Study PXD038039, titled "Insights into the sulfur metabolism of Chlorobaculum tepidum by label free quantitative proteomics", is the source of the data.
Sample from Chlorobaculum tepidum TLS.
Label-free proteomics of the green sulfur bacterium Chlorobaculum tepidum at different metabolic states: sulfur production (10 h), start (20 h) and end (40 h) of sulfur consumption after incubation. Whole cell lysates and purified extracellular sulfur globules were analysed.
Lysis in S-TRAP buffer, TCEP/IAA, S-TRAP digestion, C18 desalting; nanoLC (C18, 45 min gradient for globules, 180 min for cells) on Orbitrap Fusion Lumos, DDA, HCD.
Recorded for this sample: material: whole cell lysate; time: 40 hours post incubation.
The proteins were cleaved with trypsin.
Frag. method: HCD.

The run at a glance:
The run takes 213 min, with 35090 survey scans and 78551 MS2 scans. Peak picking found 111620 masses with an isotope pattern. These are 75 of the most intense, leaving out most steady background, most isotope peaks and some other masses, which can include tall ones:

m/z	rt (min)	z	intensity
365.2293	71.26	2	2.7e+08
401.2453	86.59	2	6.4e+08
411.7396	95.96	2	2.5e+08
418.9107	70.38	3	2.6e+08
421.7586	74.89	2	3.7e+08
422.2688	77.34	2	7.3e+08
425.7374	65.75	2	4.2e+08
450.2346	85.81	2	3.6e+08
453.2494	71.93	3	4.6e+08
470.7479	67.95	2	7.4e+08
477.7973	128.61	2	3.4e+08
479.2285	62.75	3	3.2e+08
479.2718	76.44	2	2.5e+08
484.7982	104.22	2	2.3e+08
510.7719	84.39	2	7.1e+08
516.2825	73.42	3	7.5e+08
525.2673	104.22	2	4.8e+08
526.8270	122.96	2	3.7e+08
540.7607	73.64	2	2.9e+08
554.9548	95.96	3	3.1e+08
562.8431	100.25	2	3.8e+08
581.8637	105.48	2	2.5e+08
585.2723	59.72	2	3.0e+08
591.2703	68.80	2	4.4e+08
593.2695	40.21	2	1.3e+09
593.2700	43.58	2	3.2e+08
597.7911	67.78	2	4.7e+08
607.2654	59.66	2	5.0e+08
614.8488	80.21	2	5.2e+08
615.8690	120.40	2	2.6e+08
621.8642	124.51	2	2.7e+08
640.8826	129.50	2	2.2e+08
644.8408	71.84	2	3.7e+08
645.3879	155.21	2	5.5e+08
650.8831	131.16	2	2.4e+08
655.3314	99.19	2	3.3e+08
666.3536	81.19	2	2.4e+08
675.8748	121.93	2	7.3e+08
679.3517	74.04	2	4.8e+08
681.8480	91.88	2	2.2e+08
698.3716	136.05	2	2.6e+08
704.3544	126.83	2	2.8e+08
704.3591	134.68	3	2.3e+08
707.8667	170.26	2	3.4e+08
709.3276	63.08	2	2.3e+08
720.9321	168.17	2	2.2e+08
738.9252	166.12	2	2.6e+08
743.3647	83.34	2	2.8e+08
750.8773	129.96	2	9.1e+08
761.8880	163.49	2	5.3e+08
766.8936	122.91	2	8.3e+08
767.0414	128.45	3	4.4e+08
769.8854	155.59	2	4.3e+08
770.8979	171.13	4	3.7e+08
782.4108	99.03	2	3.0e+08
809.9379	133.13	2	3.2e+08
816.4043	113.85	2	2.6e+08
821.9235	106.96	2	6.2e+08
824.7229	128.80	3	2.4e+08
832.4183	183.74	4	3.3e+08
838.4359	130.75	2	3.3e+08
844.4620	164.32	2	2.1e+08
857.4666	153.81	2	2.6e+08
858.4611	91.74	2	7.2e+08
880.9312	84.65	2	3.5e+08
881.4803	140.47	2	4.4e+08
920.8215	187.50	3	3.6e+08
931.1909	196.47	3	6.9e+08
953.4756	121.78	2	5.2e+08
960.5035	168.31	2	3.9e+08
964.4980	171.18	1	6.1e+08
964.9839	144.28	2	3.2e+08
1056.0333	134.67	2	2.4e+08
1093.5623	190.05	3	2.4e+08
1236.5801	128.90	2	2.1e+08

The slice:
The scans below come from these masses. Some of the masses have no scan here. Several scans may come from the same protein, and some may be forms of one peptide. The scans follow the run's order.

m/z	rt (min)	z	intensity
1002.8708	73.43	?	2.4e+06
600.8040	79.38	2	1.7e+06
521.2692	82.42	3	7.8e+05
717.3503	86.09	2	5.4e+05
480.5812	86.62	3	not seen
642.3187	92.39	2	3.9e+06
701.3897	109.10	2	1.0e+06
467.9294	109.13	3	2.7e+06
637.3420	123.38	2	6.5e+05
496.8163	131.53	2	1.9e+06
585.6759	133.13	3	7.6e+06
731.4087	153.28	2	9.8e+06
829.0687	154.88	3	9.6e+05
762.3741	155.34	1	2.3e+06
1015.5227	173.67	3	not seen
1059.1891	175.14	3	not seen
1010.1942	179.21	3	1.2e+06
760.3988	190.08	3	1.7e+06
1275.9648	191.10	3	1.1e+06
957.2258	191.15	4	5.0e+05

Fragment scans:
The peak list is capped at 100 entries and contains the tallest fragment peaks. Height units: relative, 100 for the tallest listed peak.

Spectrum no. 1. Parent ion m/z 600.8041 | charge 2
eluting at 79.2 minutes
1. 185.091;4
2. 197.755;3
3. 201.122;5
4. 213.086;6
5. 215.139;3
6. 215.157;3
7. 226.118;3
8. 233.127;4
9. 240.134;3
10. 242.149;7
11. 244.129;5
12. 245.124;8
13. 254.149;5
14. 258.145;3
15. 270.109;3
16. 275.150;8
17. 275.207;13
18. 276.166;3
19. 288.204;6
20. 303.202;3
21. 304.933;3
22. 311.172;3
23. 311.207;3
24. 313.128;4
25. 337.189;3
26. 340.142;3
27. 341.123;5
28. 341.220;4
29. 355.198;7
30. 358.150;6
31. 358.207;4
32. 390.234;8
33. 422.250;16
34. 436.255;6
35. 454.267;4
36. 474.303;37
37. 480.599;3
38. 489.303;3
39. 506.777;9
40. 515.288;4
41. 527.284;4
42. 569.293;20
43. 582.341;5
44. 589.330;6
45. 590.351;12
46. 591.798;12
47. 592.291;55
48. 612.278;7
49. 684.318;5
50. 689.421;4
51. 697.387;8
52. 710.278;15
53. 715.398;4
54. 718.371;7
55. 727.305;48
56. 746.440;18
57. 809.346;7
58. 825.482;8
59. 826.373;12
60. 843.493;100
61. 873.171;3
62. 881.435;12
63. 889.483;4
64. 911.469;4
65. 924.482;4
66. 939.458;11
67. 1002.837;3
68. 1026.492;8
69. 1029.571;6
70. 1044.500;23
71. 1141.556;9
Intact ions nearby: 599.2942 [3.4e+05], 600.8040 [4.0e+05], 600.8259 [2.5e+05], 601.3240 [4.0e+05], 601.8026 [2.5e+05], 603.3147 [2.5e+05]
Sequence: RYYEDVLSR (near certain)
From: Maltokinase (treS, Q8KAR7)
Matched peaks:
* 592.291 = parent-NH3^2
* 727.305 = b5
* 474.303 = y4
* 1044.500 = y8
* 710.278 = b5-NH3
* 881.435 = y7
* 591.798 = parent-H2O^2
* 826.373 = b6
* 939.458 = b7
* 245.124 = y2-NH3
* 1026.492 = b8
* 612.278 = b4
* 718.371 = y6
* 809.346 = b6-NH3
* 589.330 = y5
* 201.122 = internal-LS
* 358.207 = y3-NH3

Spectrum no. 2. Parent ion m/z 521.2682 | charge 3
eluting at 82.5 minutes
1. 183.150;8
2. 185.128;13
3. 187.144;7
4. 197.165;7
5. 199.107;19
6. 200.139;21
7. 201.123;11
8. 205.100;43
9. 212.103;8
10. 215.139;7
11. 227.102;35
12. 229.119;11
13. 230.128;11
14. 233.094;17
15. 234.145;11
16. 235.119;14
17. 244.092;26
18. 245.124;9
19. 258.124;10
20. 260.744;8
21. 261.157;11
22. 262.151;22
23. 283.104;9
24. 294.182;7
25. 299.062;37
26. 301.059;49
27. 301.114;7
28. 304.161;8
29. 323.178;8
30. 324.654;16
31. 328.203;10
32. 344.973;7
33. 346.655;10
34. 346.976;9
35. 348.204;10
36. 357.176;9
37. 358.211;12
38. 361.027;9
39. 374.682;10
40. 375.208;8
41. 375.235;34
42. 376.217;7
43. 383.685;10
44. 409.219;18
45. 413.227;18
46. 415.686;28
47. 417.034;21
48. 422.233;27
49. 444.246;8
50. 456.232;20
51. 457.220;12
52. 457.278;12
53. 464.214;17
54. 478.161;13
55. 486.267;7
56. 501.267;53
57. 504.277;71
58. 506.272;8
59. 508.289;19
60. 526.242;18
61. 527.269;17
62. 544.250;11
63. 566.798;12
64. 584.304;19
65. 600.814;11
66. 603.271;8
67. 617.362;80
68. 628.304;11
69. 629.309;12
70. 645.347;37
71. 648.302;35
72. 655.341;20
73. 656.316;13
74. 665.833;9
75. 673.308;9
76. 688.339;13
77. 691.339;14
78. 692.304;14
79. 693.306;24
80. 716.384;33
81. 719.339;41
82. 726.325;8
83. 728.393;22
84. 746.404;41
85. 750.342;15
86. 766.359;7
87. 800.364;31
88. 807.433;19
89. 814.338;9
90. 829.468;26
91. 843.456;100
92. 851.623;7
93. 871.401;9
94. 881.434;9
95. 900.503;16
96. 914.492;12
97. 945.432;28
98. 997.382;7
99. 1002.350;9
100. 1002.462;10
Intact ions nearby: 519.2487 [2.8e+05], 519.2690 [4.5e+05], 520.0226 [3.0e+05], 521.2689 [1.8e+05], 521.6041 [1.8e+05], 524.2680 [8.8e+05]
Sequence: KIDSGM[Oxidation]APEIEISR (near certain)
From: Maltokinase (treS, Q8KAR7)
Matched peaks:
* 843.456 = y7
* 617.362 = y5
* 504.277 = y4
* 501.267 = b5
* 746.404 = y6
* 719.339 = b7
* 648.302 = b6
* 375.235 = y3
* 945.432 = b9
* 422.233 = y7^2
* 262.151 = y2
* 728.393 = y6-H2O
* 655.341 = b7-CH4SO
* 584.304 = b6-CH4SO
* 413.227 = y7-H2O^2
* 464.214 = b9-H2O^2
* 324.654 = b6^2
* 691.339 = a7
* 914.492 = y8
* 358.211 = y3-NH3
* 881.434 = b9-CH4SO
* 245.124 = y2-NH3
* 444.246 = b4
* 486.267 = y4-H2O
Likely interfering peptide: TMEGNEALAHVAYR, 3+, precursor 521.25. Ions: b2 233.094, y3 409.219, y4 508.289, y5 645.347, y6 716.384, y7 829.468, y8 900.503

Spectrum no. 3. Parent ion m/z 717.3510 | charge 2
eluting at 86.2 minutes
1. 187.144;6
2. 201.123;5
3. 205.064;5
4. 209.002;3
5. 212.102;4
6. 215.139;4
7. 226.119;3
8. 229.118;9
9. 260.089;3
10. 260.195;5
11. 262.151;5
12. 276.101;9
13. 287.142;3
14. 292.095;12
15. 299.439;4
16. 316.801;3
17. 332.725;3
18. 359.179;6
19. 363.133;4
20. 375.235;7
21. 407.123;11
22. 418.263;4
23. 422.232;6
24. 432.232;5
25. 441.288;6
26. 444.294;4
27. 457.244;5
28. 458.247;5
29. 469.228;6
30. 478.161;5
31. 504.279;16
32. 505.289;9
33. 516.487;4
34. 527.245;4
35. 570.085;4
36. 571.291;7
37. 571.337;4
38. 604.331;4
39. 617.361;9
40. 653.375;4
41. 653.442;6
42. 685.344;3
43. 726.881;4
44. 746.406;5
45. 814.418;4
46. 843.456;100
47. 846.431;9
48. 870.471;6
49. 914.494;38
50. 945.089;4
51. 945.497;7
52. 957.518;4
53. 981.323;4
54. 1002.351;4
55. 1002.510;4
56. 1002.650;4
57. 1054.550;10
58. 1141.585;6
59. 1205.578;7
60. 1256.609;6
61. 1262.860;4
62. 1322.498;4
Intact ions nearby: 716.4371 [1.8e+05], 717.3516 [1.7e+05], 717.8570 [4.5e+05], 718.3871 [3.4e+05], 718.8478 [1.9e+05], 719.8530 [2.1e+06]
Relative to scan 2, the neutral mass is about 128.10 Da lighter. The peaks in common include that scan's y2, y3, y4, y5, y6, y7, y7^2 and y8.
Sequence: IDSGM[Oxidation]APEIEISR (near certain)
From: Maltokinase (treS, Q8KAR7)
Matched peaks:
* 843.456 = y7
* 914.494 = y8
* 504.279 = y4
* 292.095 = internal-SGM[Oxidation]
* 407.123 = internal-DSGM[Oxidation]
* 1054.550 = y10-CH4SO
* 276.101 = internal-GM[Oxidation]A
* 617.361 = y5
* 229.118 = b2
* 375.235 = y3
* 1205.578 = y11
* 422.232 = y7^2
* 469.228 = internal-PEIE
* 1141.585 = y11-CH4SO
* 1256.609 = y12-CH4SO
* 746.406 = y6
* 201.123 = a2
* 205.064 = internal-GM[Oxidation]
* 262.151 = y2
* 363.133 = internal-SGM[Oxidation]A
* 527.245 = b6-CH4SO
* 260.089 = internal-DSG
Likely interfering peptide: TLM[Oxidation]QVNQADSALK, 2+, precursor 717.86. Ions: b2 215.139, y2 260.195, y4 418.263, y6 604.331, y8 846.431, y9 945.497

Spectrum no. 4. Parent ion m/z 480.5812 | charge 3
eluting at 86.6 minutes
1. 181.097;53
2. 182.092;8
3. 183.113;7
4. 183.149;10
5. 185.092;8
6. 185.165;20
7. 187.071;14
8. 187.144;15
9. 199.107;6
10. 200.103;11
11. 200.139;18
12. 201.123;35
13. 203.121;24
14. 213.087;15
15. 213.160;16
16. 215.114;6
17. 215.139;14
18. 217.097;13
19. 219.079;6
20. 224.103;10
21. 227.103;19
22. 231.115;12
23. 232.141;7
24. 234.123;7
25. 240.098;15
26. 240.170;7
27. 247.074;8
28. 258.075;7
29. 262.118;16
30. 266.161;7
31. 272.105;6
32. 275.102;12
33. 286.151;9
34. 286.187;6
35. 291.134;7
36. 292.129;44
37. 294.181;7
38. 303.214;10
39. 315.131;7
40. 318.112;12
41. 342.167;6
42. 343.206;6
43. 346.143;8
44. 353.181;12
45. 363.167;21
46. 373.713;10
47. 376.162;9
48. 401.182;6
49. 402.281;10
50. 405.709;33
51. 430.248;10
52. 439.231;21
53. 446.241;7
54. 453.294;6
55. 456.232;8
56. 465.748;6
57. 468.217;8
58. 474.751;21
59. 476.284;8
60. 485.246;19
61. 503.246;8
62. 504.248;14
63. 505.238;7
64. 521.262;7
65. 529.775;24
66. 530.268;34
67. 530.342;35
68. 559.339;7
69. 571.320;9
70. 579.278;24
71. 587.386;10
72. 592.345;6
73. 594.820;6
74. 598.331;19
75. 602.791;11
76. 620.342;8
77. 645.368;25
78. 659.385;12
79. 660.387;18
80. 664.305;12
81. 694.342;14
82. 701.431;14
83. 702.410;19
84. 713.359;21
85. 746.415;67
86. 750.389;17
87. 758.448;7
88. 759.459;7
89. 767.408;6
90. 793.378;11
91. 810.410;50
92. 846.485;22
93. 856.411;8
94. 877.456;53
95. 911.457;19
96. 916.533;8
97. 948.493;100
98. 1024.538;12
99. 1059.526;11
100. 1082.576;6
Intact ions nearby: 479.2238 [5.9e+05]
Sequence: SIYQAMTDQVKR (near certain)
From: Maltokinase (treS, Q8KAR7)
Matched peaks:
* 948.493 = y8
* 746.415 = y6
* 877.456 = y7
* 201.123 = b2
* 530.342 = y4
* 530.268 = y9-NH3^2
* 645.368 = y5
* 529.775 = y9-H2O^2
* 363.167 = internal-YQA
* 439.231 = y7^2
* 474.751 = y8^2
* 1059.526 = y9-NH3
* 402.281 = y3
* 373.713 = y6^2
* 303.214 = y2
* 183.113 = b2-H2O
* 286.187 = y2-NH3
* 465.748 = y8-H2O^2

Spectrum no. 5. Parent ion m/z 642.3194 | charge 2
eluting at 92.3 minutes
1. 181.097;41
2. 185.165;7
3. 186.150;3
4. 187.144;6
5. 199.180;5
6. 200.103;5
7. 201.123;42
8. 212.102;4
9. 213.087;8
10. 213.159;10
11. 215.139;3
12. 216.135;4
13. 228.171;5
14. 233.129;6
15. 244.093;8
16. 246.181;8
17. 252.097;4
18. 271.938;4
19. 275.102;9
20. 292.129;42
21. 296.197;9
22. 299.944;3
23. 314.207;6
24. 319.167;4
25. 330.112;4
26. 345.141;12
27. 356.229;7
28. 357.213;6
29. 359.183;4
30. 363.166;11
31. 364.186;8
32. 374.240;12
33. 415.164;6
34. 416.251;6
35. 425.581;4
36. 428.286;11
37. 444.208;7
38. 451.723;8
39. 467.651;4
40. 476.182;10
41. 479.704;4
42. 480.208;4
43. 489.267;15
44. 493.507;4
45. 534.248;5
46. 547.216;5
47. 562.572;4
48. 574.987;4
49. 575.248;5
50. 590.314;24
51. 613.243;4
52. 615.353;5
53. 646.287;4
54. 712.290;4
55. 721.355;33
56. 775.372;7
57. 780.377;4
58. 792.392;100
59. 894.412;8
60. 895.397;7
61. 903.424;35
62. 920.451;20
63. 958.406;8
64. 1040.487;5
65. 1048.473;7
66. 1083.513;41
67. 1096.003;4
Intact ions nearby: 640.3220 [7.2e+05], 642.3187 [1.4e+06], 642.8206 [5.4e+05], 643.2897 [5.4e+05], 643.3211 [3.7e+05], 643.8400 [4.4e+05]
Compared with scan 4, the neutral mass is about 156.10 Da lighter. Recurring here: scan 4's b2. Shifted by that mass: that scan's y3 to 246.181 (y2 here), y4 to 374.240 (y3 here), y5 to 489.267 (y4 here), y6 to 590.314 (y5 here), y7 to 721.355 (y6 here).
Sequence: SIYQAMTDQVK (near certain)
From: Maltokinase (treS, Q8KAR7)
Matched peaks:
* 792.392 = y7
* 292.129 = internal-YQ
* 201.123 = b2
* 1083.513 = y9
* 903.424 = y8-NH3
* 721.355 = y6
* 590.314 = y5
* 920.451 = y8
* 489.267 = y4
* 345.141 = internal-TDQ
* 374.240 = y3
* 363.166 = internal-YQA
* 476.182 = internal-MTDQ
* 364.186 = b3
* 244.093 = internal-DQ
* 246.181 = y2
* 451.723 = y8-H2O^2
* 775.372 = y7-NH3
* 356.229 = y3-H2O
* 444.208 = internal-TDQV
* 357.213 = y3-NH3
* 228.171 = y2-H2O
* 200.103 = internal-QA

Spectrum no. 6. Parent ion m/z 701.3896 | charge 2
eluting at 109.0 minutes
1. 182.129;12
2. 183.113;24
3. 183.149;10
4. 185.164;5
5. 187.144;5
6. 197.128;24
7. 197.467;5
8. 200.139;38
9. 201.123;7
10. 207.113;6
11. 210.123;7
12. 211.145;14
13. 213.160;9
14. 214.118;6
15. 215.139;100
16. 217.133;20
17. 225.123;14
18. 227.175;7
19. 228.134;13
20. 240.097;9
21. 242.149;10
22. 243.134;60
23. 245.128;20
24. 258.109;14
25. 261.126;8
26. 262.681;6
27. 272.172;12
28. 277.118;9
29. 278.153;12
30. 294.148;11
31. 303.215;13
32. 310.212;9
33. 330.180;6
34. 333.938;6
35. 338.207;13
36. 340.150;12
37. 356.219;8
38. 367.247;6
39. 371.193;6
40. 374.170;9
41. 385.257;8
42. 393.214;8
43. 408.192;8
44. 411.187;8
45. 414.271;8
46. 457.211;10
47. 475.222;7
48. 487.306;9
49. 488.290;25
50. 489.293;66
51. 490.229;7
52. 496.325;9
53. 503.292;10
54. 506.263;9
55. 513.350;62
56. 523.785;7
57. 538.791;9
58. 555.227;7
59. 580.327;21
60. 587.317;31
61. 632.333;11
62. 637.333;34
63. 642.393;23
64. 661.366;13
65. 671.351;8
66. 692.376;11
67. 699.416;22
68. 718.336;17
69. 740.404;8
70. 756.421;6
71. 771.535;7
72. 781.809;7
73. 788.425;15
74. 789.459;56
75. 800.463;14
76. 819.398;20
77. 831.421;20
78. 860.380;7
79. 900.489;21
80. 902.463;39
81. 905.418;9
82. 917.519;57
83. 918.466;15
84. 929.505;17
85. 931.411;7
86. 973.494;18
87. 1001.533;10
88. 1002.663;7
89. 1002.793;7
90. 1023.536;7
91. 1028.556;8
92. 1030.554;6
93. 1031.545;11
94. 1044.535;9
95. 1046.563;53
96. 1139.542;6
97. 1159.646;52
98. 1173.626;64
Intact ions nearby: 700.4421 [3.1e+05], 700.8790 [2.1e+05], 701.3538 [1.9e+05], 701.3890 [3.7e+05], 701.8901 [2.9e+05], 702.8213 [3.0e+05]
Sequence: EILEQFEPIRK (near certain)
From: Maltokinase (treS, Q8KAR7)
Matched peaks:
* 215.139 = a2
* 513.350 = y4
* 243.134 = b2
* 917.519 = y7
* 789.459 = y6
* 1046.563 = y8
* 1159.646 = y9
* 642.393 = y5
* 580.327 = y9^2
* 900.489 = y7-NH3
* 225.123 = b2-H2O
* 303.215 = y2
* 338.207 = b3-H2O
* 374.170 = internal-FEP
* 496.325 = y4-NH3
* 356.219 = b3
* 1028.556 = y8-H2O
* 523.785 = y8^2
* 371.193 = internal-LEQ
* 367.247 = internal-PIR
Likely interfering peptide: ELDAAALVEGEER, 2+, precursor 701.35. Ions: y4 490.229, y6 718.336, y7 831.421, y8 902.463, y9 973.494, y10 1044.535

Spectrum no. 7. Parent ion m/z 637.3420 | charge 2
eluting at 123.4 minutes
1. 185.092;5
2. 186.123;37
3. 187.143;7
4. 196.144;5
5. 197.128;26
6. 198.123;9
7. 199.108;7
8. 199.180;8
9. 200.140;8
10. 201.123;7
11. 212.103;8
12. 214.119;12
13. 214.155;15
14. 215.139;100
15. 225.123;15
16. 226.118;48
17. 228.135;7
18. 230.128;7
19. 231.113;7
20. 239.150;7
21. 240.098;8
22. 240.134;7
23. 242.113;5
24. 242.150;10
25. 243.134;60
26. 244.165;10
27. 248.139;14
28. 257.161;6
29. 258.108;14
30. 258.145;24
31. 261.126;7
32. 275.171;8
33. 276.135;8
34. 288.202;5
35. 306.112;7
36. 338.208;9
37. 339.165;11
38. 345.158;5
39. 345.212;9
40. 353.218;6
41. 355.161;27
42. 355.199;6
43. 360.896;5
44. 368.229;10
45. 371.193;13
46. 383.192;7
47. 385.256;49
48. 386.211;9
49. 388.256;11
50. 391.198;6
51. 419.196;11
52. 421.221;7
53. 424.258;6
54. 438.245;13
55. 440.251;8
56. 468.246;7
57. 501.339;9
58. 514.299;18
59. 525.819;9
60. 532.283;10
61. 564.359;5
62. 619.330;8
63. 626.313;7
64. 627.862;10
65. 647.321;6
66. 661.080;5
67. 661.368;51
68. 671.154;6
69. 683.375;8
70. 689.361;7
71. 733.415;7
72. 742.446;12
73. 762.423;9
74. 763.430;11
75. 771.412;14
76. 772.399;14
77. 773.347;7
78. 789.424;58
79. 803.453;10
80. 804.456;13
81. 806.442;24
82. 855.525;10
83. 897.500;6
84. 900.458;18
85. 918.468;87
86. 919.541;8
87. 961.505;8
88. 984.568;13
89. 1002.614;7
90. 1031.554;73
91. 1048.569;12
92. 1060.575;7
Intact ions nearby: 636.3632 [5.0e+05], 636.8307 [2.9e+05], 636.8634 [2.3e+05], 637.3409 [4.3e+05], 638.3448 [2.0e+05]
Compared with scan 6, this peptide measures about 128.10 Da lighter. Shared peaks include scan 6's b2. Shifted by that mass: that scan's y4 to 385.256 (y3 here), y5 to 514.299 (y4 here), y6 to 661.368 (y5 here), y7 to 789.424 (y6 here), y8 to 918.468 (y7 here).
Sequence: EILEQFEPIR (near certain)
From: Maltokinase (treS, Q8KAR7)
Matched peaks:
* 215.139 = a2
* 918.468 = y7
* 1031.554 = y8
* 243.134 = b2
* 789.424 = y6
* 661.368 = y5
* 385.256 = y3
* 514.299 = y4
* 900.458 = y7-H2O
* 225.123 = b2-H2O
* 258.108 = internal-EQ
* 772.399 = y6-NH3
* 248.139 = internal-QF-CO
* 771.412 = y6-H2O
* 371.193 = internal-LEQ
* 368.229 = y3-NH3
* 386.211 = y6-H2O^2
* 338.208 = b3-H2O
* 240.098 = internal-EQ-H2O
* 276.135 = internal-QF
* 288.202 = y2

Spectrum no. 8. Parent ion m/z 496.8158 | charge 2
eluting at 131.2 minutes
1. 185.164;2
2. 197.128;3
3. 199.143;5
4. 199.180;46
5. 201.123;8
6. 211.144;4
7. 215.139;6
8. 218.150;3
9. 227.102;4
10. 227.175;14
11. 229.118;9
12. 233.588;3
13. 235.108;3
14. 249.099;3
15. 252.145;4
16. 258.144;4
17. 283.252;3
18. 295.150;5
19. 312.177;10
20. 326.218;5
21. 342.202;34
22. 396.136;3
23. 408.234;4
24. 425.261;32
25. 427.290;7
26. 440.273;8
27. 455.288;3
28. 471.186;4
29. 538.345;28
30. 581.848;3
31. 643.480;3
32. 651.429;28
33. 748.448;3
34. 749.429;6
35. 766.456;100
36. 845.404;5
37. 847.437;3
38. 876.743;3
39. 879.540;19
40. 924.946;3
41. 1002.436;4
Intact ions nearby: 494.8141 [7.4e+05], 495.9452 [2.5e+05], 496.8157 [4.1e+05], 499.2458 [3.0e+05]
Sequence: LLDLILHR (near certain)
From: Maltokinase (treS, Q8KAR7)
Matched peaks:
* 766.456 = y6
* 199.180 = a2
* 342.202 = b3
* 425.261 = y3
* 538.345 = y4
* 651.429 = y5
* 879.540 = y7
* 227.175 = b2
* 312.177 = y2
* 229.118 = internal-LD
* 440.273 = y7^2
* 201.123 = internal-LD-CO
* 427.290 = a4
* 749.429 = y6-NH3
* 326.218 = y5^2
* 295.150 = y2-NH3
* 408.234 = y3-NH3
* 455.288 = b4
* 748.448 = y6-H2O

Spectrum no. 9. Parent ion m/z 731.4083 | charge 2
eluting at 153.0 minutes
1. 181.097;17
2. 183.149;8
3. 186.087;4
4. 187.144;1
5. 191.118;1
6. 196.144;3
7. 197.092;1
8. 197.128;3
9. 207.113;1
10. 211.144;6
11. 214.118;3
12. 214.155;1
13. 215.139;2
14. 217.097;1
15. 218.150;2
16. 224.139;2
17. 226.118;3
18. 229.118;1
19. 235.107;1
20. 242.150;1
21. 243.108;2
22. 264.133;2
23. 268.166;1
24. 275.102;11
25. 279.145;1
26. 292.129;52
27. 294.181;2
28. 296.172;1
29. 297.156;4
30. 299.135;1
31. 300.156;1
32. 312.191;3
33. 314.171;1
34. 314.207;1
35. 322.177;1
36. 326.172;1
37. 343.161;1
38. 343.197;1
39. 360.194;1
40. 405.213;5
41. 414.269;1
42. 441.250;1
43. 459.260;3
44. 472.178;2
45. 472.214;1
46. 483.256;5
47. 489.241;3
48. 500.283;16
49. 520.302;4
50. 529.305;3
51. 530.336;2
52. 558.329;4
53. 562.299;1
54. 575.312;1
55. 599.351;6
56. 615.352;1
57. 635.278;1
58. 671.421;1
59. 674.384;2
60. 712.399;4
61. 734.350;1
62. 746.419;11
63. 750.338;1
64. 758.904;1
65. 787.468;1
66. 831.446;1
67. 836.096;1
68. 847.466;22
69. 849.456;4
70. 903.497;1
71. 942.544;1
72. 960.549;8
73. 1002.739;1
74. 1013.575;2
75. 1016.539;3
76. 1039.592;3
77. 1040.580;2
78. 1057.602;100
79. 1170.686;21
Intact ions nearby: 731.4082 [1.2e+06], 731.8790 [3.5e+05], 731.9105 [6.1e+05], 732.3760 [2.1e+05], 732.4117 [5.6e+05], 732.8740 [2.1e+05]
Sequence: YQLPLTFVPVER (near certain)
From: Maltokinase (treS, Q8KAR7)
Matched peaks:
* 1057.602 = y9
* 292.129 = b2
* 847.466 = y7
* 1170.686 = y10
* 500.283 = y4
* 746.419 = y6
* 275.102 = b2-NH3
* 960.549 = y8
* 183.149 = internal-LP-CO
* 211.144 = internal-LP
* 599.351 = y5
* 405.213 = b3
* 483.256 = y4-NH3
* 520.302 = y9-H2O^2
* 558.329 = internal-PLTFV
* 312.191 = internal-PLT
* 459.260 = internal-PLTF
* 1039.592 = y9-H2O
* 197.128 = internal-VP
* 529.305 = y9^2
* 294.181 = internal-PLT-H2O
* 264.133 = a2
* 215.139 = internal-LT
* 1040.580 = y9-NH3
* 942.544 = y8-H2O
* 615.352 = b5
* 214.155 = internal-QL-CO
* 326.172 = internal-PVE
* 242.150 = internal-QL
* 229.118 = internal-VE
* 187.144 = internal-LT-CO

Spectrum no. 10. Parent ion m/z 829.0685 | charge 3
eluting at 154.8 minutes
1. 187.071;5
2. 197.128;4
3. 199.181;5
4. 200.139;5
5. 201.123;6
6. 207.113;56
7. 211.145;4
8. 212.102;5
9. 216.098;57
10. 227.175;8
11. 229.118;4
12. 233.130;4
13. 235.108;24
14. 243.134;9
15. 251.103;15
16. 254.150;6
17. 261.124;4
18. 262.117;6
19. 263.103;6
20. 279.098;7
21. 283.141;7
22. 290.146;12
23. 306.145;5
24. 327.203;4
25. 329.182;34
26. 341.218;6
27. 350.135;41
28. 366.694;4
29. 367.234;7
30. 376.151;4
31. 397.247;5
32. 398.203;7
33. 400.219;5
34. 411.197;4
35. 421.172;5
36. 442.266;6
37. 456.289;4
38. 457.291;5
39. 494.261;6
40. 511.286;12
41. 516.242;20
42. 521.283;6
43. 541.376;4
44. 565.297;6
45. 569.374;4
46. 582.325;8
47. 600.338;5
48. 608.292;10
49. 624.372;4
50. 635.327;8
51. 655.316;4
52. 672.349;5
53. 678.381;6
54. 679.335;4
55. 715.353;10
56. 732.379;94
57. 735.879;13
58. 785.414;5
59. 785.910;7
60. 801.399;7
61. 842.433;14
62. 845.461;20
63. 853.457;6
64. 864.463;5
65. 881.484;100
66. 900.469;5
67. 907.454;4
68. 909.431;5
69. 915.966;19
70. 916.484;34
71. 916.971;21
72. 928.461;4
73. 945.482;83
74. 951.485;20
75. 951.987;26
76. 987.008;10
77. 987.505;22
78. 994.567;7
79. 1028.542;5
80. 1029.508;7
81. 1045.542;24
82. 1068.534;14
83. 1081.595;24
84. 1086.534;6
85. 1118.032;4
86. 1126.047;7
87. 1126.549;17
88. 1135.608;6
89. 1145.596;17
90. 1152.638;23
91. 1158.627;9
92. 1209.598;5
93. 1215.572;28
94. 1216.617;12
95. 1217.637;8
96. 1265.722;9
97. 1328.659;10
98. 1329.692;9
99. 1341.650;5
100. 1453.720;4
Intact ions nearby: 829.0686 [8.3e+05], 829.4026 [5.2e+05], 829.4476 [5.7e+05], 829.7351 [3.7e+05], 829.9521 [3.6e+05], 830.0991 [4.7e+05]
Sequence: SFDYAAFNVLMQNQAIRPEDR (near certain)
From: Maltokinase (treS, Q8KAR7)
Matched peaks:
* 207.113 = a2
* 350.135 = b3
* 951.987 = y16^2 13C
* 235.108 = b2
* 987.505 = y17^2 13C
* 516.242 = y4
* 951.485 = y16^2
* 915.966 = y15^2
* 1126.549 = y19^2 13C
* 842.433 = y14^2
* 1068.534 = y18^2
* 735.879 = y12^2
* 290.146 = y2
* 987.008 = y17^2
* 1126.047 = y19^2
* 672.349 = y5
* 1209.598 = y10-NH3
* 421.172 = internal-DYAA
* 306.145 = internal-YAA
* 907.454 = y15-NH3^2
* 679.335 = y11^2
* 327.203 = internal-NVL
* 655.316 = y5-NH3
* 1453.720 = y12-NH3
Likely interfering peptide: TNILASIPVGEAM[Oxidation]LGR, 2+, precursor 829.45. Ions: b2 216.098, b3 329.182, b4 442.266, b6 600.338, y9 945.482, y11 1145.596

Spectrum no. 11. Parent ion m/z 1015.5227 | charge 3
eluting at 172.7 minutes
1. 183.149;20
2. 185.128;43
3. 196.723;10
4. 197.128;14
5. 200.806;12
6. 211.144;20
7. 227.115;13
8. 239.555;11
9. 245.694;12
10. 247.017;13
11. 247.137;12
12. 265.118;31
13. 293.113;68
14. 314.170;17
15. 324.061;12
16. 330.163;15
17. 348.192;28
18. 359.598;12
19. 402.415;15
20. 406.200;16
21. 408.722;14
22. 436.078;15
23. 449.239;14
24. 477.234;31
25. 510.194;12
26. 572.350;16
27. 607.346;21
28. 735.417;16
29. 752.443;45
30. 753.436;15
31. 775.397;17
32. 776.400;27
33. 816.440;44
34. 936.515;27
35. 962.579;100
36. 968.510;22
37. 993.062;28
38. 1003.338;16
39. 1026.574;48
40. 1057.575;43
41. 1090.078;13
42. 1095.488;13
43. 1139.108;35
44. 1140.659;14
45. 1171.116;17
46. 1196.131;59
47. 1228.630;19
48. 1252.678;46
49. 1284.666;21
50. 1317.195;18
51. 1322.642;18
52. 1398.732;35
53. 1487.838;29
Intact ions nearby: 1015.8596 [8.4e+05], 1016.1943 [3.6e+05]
Sequence: AIYELNYELNNRPEWLPIPM[Oxidation]NGILR (very likely)
From: Maltokinase (treS, Q8KAR7)
Matched peaks:
* 962.579 = y9-CH4SO
* 1026.574 = y9
* 1252.678 = y21-CH4SO^2
* 752.443 = y7-CH4SO
* 816.440 = y7
* 185.128 = b2
* 1139.108 = y19-CH4SO^2
* 477.234 = b4
* 1487.838 = y13-CH4SO
* 348.192 = b3
* 936.515 = y16-CH4SO^2
* 968.510 = y16^2
* 1284.666 = y21^2
* 1322.642 = b22^2
* 1171.116 = y19^2
* 572.350 = y5
* 408.722 = y7^2
* 449.239 = a4

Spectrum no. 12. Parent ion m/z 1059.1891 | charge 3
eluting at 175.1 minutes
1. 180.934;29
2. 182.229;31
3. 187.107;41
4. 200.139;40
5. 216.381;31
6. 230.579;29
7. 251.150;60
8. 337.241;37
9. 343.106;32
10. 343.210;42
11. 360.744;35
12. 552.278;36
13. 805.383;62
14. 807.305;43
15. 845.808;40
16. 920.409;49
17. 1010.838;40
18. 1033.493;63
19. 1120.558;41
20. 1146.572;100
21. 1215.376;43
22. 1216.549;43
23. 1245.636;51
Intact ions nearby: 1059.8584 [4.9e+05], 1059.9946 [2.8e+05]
Sequence: IHGDYHLGQVLYTGNDFVILDFEGEPAR (very likely)
From: Maltokinase (treS, Q8KAR7)
Matched peaks:
* 1146.572 = y10
* 1033.493 = y9
* 805.383 = y7
* 251.150 = b2
* 1245.636 = y11
* 920.409 = y8
* 343.210 = y3
* 1120.558 = b10

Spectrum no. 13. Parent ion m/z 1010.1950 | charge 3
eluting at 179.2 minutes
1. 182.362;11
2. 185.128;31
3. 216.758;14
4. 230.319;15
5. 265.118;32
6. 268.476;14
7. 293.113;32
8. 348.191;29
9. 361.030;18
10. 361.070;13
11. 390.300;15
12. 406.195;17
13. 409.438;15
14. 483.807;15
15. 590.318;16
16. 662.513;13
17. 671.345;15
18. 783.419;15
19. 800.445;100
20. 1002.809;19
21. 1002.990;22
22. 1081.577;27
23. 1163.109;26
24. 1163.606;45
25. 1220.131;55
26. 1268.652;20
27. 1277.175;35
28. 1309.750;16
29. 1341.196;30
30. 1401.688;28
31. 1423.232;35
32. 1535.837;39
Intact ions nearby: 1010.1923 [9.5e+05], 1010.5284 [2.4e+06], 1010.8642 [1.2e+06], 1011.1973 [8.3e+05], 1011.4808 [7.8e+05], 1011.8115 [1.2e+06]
Relative to scan 11, this peptide measures about 15.98 Da lighter. The peaks in common include that scan's b2 and b3. Moved by the same mass, divided by the ion's charge: scan 11's y7 to 800.445, y19^2 to 1163.109.
Sequence: AIYELNYELNNRPEWLPIPMNGILR (very likely)
From: Maltokinase (treS, Q8KAR7)
Matched peaks:
* 800.445 = y7
* 1220.131 = y20^2
* 1163.606 = y19^2 13C
* 1535.837 = y13
* 293.113 = internal-YE
* 265.118 = internal-YE-CO
* 185.128 = b2
* 1341.196 = y22^2
* 348.191 = b3
* 1081.577 = y18^2
* 1163.109 = y19^2
* 406.195 = internal-IYE
* 1309.750 = y11
* 590.318 = b5
* 783.419 = y7-NH3

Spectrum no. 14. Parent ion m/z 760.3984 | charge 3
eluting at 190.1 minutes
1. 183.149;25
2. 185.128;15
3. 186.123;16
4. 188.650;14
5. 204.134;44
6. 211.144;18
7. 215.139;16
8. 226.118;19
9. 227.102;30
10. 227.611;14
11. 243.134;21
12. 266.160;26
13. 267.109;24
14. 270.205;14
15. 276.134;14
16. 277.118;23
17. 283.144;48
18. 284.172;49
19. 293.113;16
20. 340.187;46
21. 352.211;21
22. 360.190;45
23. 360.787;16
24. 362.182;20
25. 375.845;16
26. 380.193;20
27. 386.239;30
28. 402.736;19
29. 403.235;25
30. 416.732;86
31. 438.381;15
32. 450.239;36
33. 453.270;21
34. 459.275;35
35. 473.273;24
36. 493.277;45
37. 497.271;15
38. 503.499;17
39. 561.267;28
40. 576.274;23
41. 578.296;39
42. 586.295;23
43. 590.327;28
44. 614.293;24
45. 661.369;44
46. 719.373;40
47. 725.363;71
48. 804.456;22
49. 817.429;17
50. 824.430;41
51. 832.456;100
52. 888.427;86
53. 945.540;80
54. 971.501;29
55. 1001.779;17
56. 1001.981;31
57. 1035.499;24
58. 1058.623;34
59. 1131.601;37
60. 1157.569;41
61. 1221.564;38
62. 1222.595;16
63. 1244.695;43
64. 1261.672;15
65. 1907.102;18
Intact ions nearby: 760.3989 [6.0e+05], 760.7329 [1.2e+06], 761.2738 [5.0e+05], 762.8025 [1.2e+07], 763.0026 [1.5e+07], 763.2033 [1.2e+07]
Sequence: LPELIHELIGEFYFQM[Oxidation]VGK (near certain)
From: Maltokinase (treS, Q8KAR7)
Matched peaks:
* 832.456 = b7
* 416.732 = b7^2
* 888.427 = y7
* 945.540 = b8
* 725.363 = y6
* 340.187 = b3
* 493.277 = internal-ELIH
* 204.134 = y2
* 661.369 = y6-CH4SO
* 1244.695 = b11
* 1157.569 = y10-CH4SO
* 824.430 = y7-CH4SO
* 719.373 = internal-PELIHE
* 578.296 = y5
* 1221.564 = y10
* 450.239 = y4
* 1058.623 = b9
* 386.239 = y4-CH4SO
* 227.102 = internal-PE
* 971.501 = y8-CH4SO
* 561.267 = y5-NH3
* 590.327 = internal-PELIH
* 183.149 = a2
* 1035.499 = y8
* 267.109 = internal-HE
* 473.273 = b8^2
* 277.118 = internal-EF
* 804.456 = a7
* 243.134 = internal-EL
* 453.270 = b4
* 352.211 = b6^2
* 380.193 = internal-IHE
* 362.182 = internal-IHE-H2O
* 211.144 = b2
* 186.123 = y2-H2O
* 215.139 = internal-EL-CO
* 276.134 = internal-FQ

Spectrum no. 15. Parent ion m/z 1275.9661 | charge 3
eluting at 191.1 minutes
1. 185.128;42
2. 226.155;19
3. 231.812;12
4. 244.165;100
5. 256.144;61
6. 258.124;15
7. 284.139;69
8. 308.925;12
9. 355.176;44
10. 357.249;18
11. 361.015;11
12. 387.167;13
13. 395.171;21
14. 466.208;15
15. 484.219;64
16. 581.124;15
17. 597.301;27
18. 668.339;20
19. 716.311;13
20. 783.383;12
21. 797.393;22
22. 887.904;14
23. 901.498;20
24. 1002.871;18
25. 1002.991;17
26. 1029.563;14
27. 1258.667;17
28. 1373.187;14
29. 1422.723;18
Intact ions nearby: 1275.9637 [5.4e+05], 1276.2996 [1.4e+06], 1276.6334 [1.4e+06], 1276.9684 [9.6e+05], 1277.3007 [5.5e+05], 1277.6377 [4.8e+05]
Sequence: ALEPWAELWSYYVGQHFIDVYTQQTEGSGLIPK (very likely)
From: Maltokinase (treS, Q8KAR7)
Matched peaks:
* 244.165 = y2
* 484.219 = internal-EPWA
* 355.176 = internal-PWA
* 185.128 = b2
* 597.301 = b5
* 668.339 = b6
* 901.498 = y9
* 226.155 = y2-H2O
* 357.249 = y3
* 1258.667 = y12
* 1029.563 = y10
* 387.167 = internal-WAE
* 783.383 = internal-PWAELW

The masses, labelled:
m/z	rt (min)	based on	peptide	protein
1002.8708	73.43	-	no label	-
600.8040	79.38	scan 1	RYYEDVLSR	treS
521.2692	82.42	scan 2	KIDSGM[Oxidation]APEIEISR	treS
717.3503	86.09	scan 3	IDSGM[Oxidation]APEIEISR	treS
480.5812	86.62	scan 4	SIYQAMTDQVKR	treS
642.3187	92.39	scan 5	SIYQAMTDQVK	treS
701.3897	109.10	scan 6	EILEQFEPIRK	treS
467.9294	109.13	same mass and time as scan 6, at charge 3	EILEQFEPIRK	treS
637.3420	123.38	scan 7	EILEQFEPIR	treS
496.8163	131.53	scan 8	LLDLILHR	treS
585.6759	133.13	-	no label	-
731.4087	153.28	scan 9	YQLPLTFVPVER	treS
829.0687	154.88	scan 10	SFDYAAFNVLMQNQAIRPEDR	treS
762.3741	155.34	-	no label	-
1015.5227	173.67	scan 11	AIYELNYELNNRPEWLPIPM[Oxidation]NGILR	treS
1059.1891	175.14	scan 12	IHGDYHLGQVLYTGNDFVILDFEGEPAR	treS
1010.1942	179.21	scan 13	AIYELNYELNNRPEWLPIPMNGILR	treS
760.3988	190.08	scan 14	LPELIHELIGEFYFQM[Oxidation]VGK	treS
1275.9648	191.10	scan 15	ALEPWAELWSYYVGQHFIDVYTQQTEGSGLIPK	treS
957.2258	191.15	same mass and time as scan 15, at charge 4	ALEPWAELWSYYVGQHFIDVYTQQTEGSGLIPK	treS

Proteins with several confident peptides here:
- Scans 1, 2, 3, 4, 5, 6, 7, 8, 9, 10, 11, 12, 13, 14 and 15: 14 peptides of Maltokinase (treS, Q8KAR7). These scans cover residues 642-653, 691-698, 756-769, 822-830, 850-868, 901-912, 941-951, 961-988, 1009-1029, 1031-1063 and 1080-1104 of its 1108 residues.